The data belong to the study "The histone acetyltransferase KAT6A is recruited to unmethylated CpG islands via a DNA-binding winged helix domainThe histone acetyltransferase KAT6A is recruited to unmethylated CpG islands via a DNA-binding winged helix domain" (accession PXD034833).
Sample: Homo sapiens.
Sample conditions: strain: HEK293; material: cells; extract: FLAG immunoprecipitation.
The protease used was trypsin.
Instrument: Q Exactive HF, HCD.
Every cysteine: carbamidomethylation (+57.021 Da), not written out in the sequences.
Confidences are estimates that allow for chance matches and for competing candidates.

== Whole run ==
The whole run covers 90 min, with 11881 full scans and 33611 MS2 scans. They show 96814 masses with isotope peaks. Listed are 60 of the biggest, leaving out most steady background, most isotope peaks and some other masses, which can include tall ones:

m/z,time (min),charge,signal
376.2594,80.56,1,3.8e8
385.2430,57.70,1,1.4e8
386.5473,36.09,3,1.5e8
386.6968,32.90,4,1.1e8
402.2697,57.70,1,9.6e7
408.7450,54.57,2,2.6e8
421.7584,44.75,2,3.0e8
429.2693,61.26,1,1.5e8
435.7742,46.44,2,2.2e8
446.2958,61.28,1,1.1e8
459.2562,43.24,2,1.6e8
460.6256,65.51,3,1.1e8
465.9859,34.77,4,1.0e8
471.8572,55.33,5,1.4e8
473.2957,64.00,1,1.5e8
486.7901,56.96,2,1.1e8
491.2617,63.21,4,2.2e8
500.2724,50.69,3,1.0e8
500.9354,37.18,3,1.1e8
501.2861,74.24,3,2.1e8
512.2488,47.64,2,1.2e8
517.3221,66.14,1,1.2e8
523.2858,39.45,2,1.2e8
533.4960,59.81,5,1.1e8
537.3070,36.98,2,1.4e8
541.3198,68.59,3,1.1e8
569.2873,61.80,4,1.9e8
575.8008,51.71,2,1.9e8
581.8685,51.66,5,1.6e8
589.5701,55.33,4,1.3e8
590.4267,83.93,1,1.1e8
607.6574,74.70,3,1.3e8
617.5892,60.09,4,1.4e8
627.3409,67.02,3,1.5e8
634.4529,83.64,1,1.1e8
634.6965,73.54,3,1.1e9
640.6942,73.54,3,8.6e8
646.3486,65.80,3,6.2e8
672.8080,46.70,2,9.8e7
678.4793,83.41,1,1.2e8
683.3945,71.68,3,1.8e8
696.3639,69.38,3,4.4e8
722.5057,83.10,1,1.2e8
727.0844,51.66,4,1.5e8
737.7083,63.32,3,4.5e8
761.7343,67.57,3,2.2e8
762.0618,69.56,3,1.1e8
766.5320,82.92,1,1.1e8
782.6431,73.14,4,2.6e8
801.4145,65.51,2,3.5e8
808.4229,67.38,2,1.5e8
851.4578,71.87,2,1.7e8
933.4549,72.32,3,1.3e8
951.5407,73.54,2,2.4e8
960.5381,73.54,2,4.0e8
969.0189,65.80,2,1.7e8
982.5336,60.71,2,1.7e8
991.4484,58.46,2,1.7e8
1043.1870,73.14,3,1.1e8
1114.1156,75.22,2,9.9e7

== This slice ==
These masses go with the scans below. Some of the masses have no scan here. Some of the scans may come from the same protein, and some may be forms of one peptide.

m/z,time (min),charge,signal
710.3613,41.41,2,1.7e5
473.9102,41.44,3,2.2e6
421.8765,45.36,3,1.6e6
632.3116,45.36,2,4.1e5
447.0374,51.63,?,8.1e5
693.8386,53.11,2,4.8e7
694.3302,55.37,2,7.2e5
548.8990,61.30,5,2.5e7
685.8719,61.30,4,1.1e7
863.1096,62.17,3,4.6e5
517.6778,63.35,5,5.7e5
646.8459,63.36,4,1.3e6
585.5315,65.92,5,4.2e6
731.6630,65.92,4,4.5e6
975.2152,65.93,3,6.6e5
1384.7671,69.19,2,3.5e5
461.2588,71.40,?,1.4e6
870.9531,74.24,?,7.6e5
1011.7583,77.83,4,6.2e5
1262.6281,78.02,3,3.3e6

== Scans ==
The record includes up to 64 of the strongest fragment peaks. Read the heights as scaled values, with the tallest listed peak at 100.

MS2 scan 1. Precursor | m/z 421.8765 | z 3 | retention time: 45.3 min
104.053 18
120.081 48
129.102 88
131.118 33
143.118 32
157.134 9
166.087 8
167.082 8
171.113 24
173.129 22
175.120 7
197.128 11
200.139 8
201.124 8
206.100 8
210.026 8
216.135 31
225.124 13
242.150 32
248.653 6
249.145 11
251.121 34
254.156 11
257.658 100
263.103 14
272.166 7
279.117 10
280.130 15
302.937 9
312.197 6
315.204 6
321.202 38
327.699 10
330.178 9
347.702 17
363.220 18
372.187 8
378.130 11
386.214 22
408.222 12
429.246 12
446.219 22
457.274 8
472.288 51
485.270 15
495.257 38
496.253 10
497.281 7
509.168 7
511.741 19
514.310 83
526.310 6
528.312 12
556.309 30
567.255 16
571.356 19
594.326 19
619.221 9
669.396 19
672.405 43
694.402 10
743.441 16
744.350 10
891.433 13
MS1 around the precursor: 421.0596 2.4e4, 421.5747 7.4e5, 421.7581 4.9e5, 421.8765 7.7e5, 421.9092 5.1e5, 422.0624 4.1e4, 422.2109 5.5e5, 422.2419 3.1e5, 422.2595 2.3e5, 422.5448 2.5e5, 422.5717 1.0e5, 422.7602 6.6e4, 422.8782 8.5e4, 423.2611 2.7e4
Proposed peptides:
1. LQMFDDPRNK (fairly high, 90%)
From: Kinesin-like protein KIF11 (KIF11, P52732)
Peak annotations:
mz,ion
104.053,immonium M
120.081,immonium F
129.102,y(1)-H2O
225.124,b(2)-NH3
242.150,b(2)
249.145,y(4)-NH3++
257.658,y(4)++
378.130,FDD internal
446.219,y(7)++
497.281,y(4)-NH3
509.168,MFDD internal
511.741,y(8)++
514.310,y(4)
567.255,y(9)-NH3++
891.433,y(7)
Probable second peptide in the scan: LAKADGIVSKNF, charge 3, m/z 421.57; its peaks: y(1) 166.087, y(2) 280.130, y(3) 408.222, y(4) 495.257, b(6) 556.309, y(5) 594.326, b(7) 669.396

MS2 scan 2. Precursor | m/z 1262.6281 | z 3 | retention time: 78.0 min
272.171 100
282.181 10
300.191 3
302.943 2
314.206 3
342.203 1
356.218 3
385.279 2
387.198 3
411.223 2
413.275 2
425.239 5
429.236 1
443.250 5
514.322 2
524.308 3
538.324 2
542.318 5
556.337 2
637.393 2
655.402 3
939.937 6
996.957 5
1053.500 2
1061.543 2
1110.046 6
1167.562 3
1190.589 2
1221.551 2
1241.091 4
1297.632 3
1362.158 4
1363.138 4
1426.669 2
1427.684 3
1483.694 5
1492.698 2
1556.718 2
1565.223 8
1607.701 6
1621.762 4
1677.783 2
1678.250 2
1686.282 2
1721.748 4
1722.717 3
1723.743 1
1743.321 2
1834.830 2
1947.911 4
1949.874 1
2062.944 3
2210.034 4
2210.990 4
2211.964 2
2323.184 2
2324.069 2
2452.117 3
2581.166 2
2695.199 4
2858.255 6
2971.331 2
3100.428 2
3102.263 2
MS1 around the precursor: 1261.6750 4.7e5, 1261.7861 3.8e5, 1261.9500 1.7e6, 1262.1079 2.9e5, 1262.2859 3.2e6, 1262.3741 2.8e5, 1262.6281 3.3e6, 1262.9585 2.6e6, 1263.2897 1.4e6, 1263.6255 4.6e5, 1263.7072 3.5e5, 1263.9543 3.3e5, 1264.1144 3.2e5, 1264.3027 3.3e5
Proposed peptides:
1. VSLLEIYNEELFDLLNPSSDVSERLQMFDDPR selected as M+2 (high, 99%)
From: Kinesin-like protein KIF11 (KIF11, P52732)
Peak annotations:
mz,ion
272.171,y(2)
282.181,b(3)-H2O
300.191,b(3)
314.206,SLL internal
342.203,DLL internal
356.218,LLE internal
385.279,a(4)
387.198,y(3)
413.275,b(4)
443.250,SLLE internal
514.322,a(5)
524.308,b(5)-H2O
542.318,b(5)
637.393,b(6)-H2O
655.402,b(6)
939.937,y(16)++
996.957,y(17)++
1053.500,y(18)++
1061.543,b(9)
1110.046,y(19)++
1167.562,y(20)++
1190.589,b(10)
1241.091,y(21)++
1297.632,y(22)++
1362.158,y(23)++
1426.669,y(24)++
1483.694,y(25)++
1556.718,y(26)-NH3++
1565.223,y(26)++
1621.762,y(27)++
1686.282,y(28)++

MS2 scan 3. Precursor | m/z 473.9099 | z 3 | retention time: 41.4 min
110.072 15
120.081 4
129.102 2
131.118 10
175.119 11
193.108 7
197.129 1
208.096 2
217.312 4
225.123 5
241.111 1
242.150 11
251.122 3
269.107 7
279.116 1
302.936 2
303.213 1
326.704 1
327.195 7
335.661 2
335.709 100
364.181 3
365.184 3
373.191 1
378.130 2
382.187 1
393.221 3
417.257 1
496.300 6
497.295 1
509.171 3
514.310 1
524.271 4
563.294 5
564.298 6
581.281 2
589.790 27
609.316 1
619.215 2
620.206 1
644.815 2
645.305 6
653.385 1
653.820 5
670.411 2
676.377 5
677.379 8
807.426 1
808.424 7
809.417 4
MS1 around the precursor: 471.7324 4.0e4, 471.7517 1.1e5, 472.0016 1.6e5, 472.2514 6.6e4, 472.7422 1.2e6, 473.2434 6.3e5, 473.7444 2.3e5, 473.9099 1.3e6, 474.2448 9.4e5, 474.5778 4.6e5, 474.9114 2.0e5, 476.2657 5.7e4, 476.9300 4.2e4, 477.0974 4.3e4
Relative to scan 1, the neutral mass is about 156.10 Da heavier. The peaks in common include scan 1's b(2). Moved by the same mass, divided by the ion's charge: that scan's y(4) to 670.411 (y(5) here), y(4)++ to 335.709 (y(5)++ here), y(7)++ to 524.271 (y(8)++ here), y(8)++ to 589.790 (y(9)++ here).
Proposed peptides:
1. LQMFDDPRNKR (high, 99%)
From: Kinesin-like protein KIF11 (KIF11, P52732)
Peak annotations:
mz,ion
120.081,immonium F
175.119,y(1)
225.123,b(2)-NH3
242.150,b(2)
251.122,MF-CO internal
279.116,MF internal
303.213,y(2)
327.195,y(5)-NH3++
335.709,y(5)++
373.191,b(3)
378.130,FDD internal
393.221,y(6)++
417.257,y(3)
496.300,PRNK internal
509.171,MFDD internal
524.271,y(8)++
581.281,y(9)-NH3++
589.790,y(9)++
644.815,y(10)-H2O++
645.305,y(10)-NH3++
653.385,y(5)-NH3
653.820,y(10)++
670.411,y(5)

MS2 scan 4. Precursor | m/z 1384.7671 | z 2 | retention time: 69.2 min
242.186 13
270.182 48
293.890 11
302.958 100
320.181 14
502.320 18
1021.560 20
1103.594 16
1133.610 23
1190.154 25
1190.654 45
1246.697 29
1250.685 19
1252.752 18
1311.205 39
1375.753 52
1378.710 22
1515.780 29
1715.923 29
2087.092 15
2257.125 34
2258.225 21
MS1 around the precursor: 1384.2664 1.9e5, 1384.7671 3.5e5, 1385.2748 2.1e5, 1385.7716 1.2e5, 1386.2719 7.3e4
Proposed peptides:
1. GVIIKGLEEITVHNKDEVYQILEK selected as M+1 (fairly high, 90%)
From: Kinesin-like protein KIF11 (KIF11, P52732)
Peak annotations:
mz,ion
242.186,a(3)
270.182,b(3)
502.320,y(4)
1021.560,y(8)
1133.610,b(20)++
1190.154,b(21)++
1190.654,b(21)++ isotope
1246.697,b(22)++
1252.752,b(12)
1311.205,b(23)++
1375.753,precursor-NH3++
1378.710,y(11)
1515.780,y(12)
1715.923,y(14)
2087.092,y(17)

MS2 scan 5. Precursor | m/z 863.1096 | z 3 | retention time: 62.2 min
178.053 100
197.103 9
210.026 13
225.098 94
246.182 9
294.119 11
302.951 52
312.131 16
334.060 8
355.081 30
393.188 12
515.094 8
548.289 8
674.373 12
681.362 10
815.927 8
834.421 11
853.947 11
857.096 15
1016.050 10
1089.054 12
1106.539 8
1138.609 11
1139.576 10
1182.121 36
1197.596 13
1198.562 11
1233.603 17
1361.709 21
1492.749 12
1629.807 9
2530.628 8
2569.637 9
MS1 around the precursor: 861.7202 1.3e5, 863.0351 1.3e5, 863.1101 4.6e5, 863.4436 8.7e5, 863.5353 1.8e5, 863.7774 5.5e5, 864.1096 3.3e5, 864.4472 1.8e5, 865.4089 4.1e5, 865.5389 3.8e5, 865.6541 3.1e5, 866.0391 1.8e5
Proposed peptides:
1. SHSVFSVTIHMKETTIDGEELVK (fairly high, 90%)
From: Kinesin-like protein KIF11 (KIF11, P52732)
Peak annotations:
mz,ion
197.103,a(2)
225.098,b(2)
246.182,y(2)
294.119,b(3)-H2O
312.131,b(3)
393.188,b(4)-H2O
548.289,b(10)++
674.373,y(6)
681.362,y(12)++
834.421,b(15)-H2O++
857.096,precursor-H2O+++
1089.054,y(19)++
1138.609,y(20)++
1182.121,y(21)++
1233.603,y(11)
1361.709,y(12)
1492.749,y(13)
1629.807,y(14)

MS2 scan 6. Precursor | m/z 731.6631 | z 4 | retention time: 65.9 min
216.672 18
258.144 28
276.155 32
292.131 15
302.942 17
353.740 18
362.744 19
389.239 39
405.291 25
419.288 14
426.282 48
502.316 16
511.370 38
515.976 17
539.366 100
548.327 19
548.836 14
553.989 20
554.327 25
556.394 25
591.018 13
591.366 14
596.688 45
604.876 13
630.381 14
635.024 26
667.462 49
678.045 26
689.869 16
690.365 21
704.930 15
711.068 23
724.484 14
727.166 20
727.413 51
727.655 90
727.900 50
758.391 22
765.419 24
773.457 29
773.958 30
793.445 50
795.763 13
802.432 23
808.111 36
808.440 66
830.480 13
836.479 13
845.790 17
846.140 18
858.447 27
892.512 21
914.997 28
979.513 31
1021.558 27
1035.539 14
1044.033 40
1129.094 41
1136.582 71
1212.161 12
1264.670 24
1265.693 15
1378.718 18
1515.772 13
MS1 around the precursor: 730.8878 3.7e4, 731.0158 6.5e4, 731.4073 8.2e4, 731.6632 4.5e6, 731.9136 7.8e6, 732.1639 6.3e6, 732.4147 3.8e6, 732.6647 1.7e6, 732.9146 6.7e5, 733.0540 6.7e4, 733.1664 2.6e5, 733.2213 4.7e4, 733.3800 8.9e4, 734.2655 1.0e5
Proposed peptides:
1. RGVIIKGLEEITVHNKDEVYQILEK (high, 99%)
From: Kinesin-like protein KIF11 (KIF11, P52732)
Peak annotations:
mz,ion
258.144,y(2)-H2O
276.155,y(2)
292.131,YQ internal
353.740,b(7)-H2O++
362.744,b(7)++
389.239,y(3)
419.288,b(8)++
426.282,b(4)
502.316,y(4)
511.370,a(5)
515.976,b(14)+++
539.366,b(5)
548.327,b(10)++
553.989,b(15)+++
554.327,b(15)+++ isotope
596.688,b(16)+++
604.876,b(11)++
630.381,y(5)
635.024,b(17)+++
667.462,b(6)
678.045,b(18)+++
689.869,y(11)++
690.365,y(11)++ isotope
704.930,b(13)++
711.068,b(19)+++
724.484,b(7)
727.166,precursor-H2O++++
727.413,precursor-NH3++++
758.391,y(12)++
765.419,b(20)+++
773.457,b(14)++
773.958,b(14)++ isotope
793.445,y(6)
795.763,y(20)+++
808.111,b(21)+++
808.440,b(21)+++ isotope
830.480,b(15)++
845.790,b(22)+++
858.447,y(14)++
892.512,y(7)
914.997,y(15)++
979.513,y(16)++
1021.558,y(8)
1044.033,y(17)++
1129.094,y(19)++
1136.582,y(9)
1264.670,y(10)
1378.718,y(11)
1515.772,y(12)

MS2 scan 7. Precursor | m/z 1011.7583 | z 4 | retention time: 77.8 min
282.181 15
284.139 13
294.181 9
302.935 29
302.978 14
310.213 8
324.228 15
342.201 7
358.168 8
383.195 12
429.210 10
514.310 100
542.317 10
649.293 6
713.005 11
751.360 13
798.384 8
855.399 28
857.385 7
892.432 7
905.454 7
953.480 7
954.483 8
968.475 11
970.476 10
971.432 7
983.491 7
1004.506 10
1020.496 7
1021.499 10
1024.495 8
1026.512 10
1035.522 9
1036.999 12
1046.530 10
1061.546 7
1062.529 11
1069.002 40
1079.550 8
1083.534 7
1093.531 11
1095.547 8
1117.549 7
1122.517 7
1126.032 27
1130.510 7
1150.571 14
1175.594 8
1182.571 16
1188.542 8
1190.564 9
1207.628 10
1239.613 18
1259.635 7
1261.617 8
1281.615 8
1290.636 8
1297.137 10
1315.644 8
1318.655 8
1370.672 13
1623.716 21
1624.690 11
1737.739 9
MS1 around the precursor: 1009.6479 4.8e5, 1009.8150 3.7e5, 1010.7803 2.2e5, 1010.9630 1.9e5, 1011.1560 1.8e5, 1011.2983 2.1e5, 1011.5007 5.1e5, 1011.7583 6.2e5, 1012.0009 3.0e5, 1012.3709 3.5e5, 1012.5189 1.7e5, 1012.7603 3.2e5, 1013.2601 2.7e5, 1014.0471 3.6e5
Proposed peptides:
1. VSLLEIYNEELFDLLNPSSDVSERLQM[Oxidation]FDDPRNK selected as M+2 (low, 55%)
From: Kinesin-like protein KIF11 (KIF11, P52732), if the peptide is right
Peak annotations:
mz,ion
282.181,b(3)-H2O
342.201,DLL internal
514.310,y(4)
542.317,b(5)
713.005,y(18)+++
1020.496,y(17)++
1036.999,y(18)-CH4SO++
1061.546,b(9)
1069.002,y(18)++
1126.032,y(19)++
1150.571,y(20)-CH4SO++
1182.571,y(20)++
1261.617,y(10)-H2O

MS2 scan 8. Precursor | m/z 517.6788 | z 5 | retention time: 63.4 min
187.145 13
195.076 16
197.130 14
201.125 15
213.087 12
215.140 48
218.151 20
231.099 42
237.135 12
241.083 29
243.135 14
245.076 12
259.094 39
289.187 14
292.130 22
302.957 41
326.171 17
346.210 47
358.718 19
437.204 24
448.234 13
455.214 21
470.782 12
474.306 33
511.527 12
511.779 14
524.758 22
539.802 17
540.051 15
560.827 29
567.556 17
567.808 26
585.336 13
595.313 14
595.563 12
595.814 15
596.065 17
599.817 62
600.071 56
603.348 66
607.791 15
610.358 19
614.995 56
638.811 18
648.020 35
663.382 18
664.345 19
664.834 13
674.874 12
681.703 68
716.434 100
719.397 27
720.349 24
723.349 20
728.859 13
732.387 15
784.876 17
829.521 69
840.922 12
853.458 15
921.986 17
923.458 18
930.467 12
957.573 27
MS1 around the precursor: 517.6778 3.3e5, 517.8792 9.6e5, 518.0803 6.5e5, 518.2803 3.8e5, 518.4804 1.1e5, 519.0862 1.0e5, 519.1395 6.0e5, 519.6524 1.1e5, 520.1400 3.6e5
Proposed peptides:
1. GLEEITVHNKDEVYQILEKGAAK (high, 99%)
From: Kinesin-like protein KIF11 (KIF11, P52732)
Peak annotations:
mz,ion
187.145,IT-CO internal
197.130,IT-H2O internal
201.125,y(2)-NH3
215.140,IT internal
218.151,y(2)
231.099,EE-CO internal
237.135,VH internal
241.083,EE-H2O internal
243.135,LE internal
245.076,DE internal
259.094,EE internal
289.187,y(3)
292.130,YQ internal
346.210,y(4)
358.718,y(7)++
470.782,y(9)-NH3++
474.306,y(5)
560.827,y(10)++
585.336,y(6)-H2O
603.348,y(6)
610.358,y(11)++
614.995,y(16)+++
648.020,y(17)+++
674.874,y(12)++
681.703,y(18)+++
716.434,y(7)
719.397,y(19)+++
732.387,y(13)++
829.521,y(8)
853.458,y(15)++
921.986,y(16)++
957.573,y(9)

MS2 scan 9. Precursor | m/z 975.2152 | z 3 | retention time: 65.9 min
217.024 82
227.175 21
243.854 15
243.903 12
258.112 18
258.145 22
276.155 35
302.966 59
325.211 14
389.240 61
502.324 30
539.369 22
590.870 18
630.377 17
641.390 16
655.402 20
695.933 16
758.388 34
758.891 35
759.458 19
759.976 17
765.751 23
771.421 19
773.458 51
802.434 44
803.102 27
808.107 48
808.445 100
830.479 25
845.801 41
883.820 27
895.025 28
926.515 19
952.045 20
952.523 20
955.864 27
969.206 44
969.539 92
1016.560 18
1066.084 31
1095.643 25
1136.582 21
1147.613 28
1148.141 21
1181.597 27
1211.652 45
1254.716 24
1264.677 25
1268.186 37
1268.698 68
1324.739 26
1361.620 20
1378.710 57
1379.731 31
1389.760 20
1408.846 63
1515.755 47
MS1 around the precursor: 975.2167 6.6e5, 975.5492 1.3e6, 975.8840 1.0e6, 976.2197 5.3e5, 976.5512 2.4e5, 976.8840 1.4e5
Same neutral mass as scan 6, in a different charge state and at about the same time. Recurring here: scan 6's y(3), y(4), y(5), y(9), y(10), y(11), y(12) and y(12)++.
Proposed peptides:
1. RGVIIKGLEEITVHNKDEVYQILEK (high, 99%)
From: Kinesin-like protein KIF11 (KIF11, P52732)
Peak annotations:
mz,ion
227.175,II internal
258.145,y(2)-H2O
276.155,y(2)
389.240,y(3)
502.324,y(4)
539.369,b(5)
630.377,y(5)
655.402,b(12)++
695.933,b(13)-H2O++
758.388,y(12)++
758.891,y(12)++ isotope
773.458,b(14)++
830.479,b(15)++
952.045,b(17)++
969.206,precursor-H2O+++
969.539,precursor-NH3+++
1016.560,b(18)++
1066.084,b(19)++
1095.643,b(10)
1136.582,y(9)
1147.613,b(20)++
1211.652,b(21)++
1264.677,y(10)
1268.186,b(22)++
1268.698,b(22)++ isotope
1324.739,b(23)++
1378.710,y(11)
1408.846,b(13)
1515.755,y(12)

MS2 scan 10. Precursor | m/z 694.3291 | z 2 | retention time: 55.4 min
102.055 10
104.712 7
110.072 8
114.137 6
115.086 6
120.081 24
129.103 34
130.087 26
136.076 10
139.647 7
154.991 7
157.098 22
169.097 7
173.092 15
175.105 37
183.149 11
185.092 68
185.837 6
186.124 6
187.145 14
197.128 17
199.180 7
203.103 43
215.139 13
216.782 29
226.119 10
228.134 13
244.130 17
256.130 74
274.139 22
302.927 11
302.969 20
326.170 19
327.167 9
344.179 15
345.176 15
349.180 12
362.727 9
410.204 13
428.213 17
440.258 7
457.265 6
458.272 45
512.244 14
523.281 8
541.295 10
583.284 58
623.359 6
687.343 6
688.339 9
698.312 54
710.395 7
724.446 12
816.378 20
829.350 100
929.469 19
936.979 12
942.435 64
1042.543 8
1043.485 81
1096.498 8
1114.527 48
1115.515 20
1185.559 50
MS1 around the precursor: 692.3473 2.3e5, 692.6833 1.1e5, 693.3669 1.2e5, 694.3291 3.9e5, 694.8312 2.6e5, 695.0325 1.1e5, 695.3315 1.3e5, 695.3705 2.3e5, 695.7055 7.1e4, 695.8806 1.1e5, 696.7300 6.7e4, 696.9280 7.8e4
Proposed peptides:
1. TTAATLMN[Deamidated]AYSSR (high, 99%)
From: Kinesin-like protein KIF11 (KIF11, P52732)
Peak annotations:
mz,ion
136.076,immonium Y
173.092,TA internal
175.105,a(2)
185.092,b(2)-H2O
187.145,TL-CO internal
197.128,TL-H2O internal
203.103,b(2)
215.139,TL internal
226.119,TAA-H2O internal
244.130,TAA internal
256.130,b(3)-H2O
274.139,b(3)
327.167,b(4)-H2O
345.176,b(4)
349.180,y(3)
428.213,b(5)-H2O
512.244,y(4)
541.295,b(6)-H2O
583.284,y(5)
698.312,y(6)
829.350,y(7)
942.435,y(8)
1043.485,y(9)
1096.498,y(10)-H2O
1114.527,y(10)
1185.559,y(11)

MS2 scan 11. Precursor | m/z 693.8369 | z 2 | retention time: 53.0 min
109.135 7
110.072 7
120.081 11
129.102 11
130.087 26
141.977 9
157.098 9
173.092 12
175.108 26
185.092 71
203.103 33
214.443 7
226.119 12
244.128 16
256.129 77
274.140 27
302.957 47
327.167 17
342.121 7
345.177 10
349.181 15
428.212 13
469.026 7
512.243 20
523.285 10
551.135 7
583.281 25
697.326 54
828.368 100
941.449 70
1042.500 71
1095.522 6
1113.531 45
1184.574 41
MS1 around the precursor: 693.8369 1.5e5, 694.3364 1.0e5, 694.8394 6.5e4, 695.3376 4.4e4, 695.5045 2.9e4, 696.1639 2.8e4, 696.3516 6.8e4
Compared with scan 10, the neutral mass is about 0.98 Da lighter. Shared peaks include that scan's b(2), b(3), b(4), y(3), y(4) and y(5). Moved by the same mass: scan 10's y(6) to 697.326, y(7) to 828.368, y(8) to 941.449, y(9) to 1042.500, y(10) to 1113.531.
Proposed peptides:
1. TTAATLMNAYSSR (high, 99%)
From: Kinesin-like protein KIF11 (KIF11, P52732)
Peak annotations:
mz,ion
173.092,TA internal
175.108,a(2)
185.092,b(2)-H2O
203.103,b(2)
226.119,TAA-H2O internal
244.128,TAA internal
256.129,b(3)-H2O
274.140,b(3)
327.167,b(4)-H2O
345.177,b(4)
349.181,y(3)
428.212,b(5)-H2O
512.243,y(4)
583.281,y(5)
697.326,y(6)
828.368,y(7)
941.449,y(8)
1042.500,y(9)
1095.522,y(10)-H2O
1113.531,y(10)
1184.574,y(11)

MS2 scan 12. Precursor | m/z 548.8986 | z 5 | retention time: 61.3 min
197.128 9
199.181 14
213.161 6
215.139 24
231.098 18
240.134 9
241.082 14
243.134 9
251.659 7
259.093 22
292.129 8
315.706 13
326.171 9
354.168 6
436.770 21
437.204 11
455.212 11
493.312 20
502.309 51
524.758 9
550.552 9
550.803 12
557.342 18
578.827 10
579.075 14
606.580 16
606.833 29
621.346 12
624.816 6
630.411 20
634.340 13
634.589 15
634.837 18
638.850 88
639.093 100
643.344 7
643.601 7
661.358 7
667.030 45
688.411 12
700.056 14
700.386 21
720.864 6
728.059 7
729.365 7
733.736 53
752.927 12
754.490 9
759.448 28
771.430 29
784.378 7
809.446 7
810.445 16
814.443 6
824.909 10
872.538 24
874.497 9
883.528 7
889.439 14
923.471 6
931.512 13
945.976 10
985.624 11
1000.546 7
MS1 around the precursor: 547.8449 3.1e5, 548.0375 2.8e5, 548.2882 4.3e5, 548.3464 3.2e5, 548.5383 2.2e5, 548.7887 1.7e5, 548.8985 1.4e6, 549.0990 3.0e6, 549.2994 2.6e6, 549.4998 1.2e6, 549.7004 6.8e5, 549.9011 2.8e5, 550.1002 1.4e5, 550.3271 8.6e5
Against scan 8, the neutral mass is about 156.10 Da heavier. Moved by the same mass, divided by the ion's charge: that scan's y(4) to 502.309 (y(5) here), y(5) to 630.411 (y(6) here), y(6) to 759.448 (y(7) here), y(7) to 872.538 (y(8) here), y(7)++ to 436.770 (y(8)++ here).
Proposed peptides:
1. GLEEITVHNKDEVYQILEKGAAKR (high, 99%)
From: Kinesin-like protein KIF11 (KIF11, P52732)
Peak annotations:
mz,ion
197.128,IT-H2O internal
215.139,IT internal
231.098,EE-CO internal
241.082,EE-H2O internal
243.134,LE internal
251.659,y(5)++
259.093,EE internal
292.129,YQ internal
315.706,y(6)++
436.770,y(8)++
493.312,y(9)++
502.309,y(5)
557.342,y(10)++
621.346,y(16)+++
630.411,y(6)
661.358,b(17)+++
667.030,y(17)+++
688.411,y(12)++
700.056,y(18)+++
700.386,y(18)+++ isotope
733.736,y(19)+++
752.927,y(13)++
759.448,y(7)
771.430,y(20)+++
810.445,y(14)++
814.443,y(21)+++
872.538,y(8)
874.497,y(15)++
931.512,y(16)++
985.624,y(9)

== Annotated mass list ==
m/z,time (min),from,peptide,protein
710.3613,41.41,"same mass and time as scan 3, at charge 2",LQMFDDPRNKR,KIF11
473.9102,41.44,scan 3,LQMFDDPRNKR,KIF11
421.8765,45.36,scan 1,LQMFDDPRNK,KIF11
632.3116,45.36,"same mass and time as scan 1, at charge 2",LQMFDDPRNK,KIF11
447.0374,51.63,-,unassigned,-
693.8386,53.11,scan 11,TTAATLMNAYSSR,KIF11
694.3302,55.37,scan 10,TTAATLMN[Deamidated]AYSSR,KIF11
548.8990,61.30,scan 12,GLEEITVHNKDEVYQILEKGAAKR,KIF11
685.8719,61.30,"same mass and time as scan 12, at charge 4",GLEEITVHNKDEVYQILEKGAAKR,KIF11
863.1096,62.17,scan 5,SHSVFSVTIHMKETTIDGEELVK,KIF11
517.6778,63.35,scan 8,GLEEITVHNKDEVYQILEKGAAK,KIF11
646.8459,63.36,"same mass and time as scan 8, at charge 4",GLEEITVHNKDEVYQILEKGAAK,KIF11
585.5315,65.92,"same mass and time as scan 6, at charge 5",RGVIIKGLEEITVHNKDEVYQILEK,KIF11
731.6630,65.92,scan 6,RGVIIKGLEEITVHNKDEVYQILEK,KIF11
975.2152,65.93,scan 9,RGVIIKGLEEITVHNKDEVYQILEK,KIF11
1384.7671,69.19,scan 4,GVIIKGLEEITVHNKDEVYQILEK selected as M+1,KIF11
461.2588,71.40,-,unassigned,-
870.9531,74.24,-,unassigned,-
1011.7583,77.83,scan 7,VSLLEIYNEELFDLLNPSSDVSERLQM[Oxidation]FDDPRNK selected as M+2 (uncertain),"KIF11, if the peptide is right"
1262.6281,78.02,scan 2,VSLLEIYNEELFDLLNPSSDVSERLQMFDDPR selected as M+2,KIF11

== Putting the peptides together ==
- Scans 1, 2, 3, 4, 5, 6, 8, 9, 10, 11 and 12: 9 peptides of Kinesin-like protein KIF11 (KIF11, P52732). These scans cover residues 158-257 of its 1056 residues. Scan 7 may belong here too.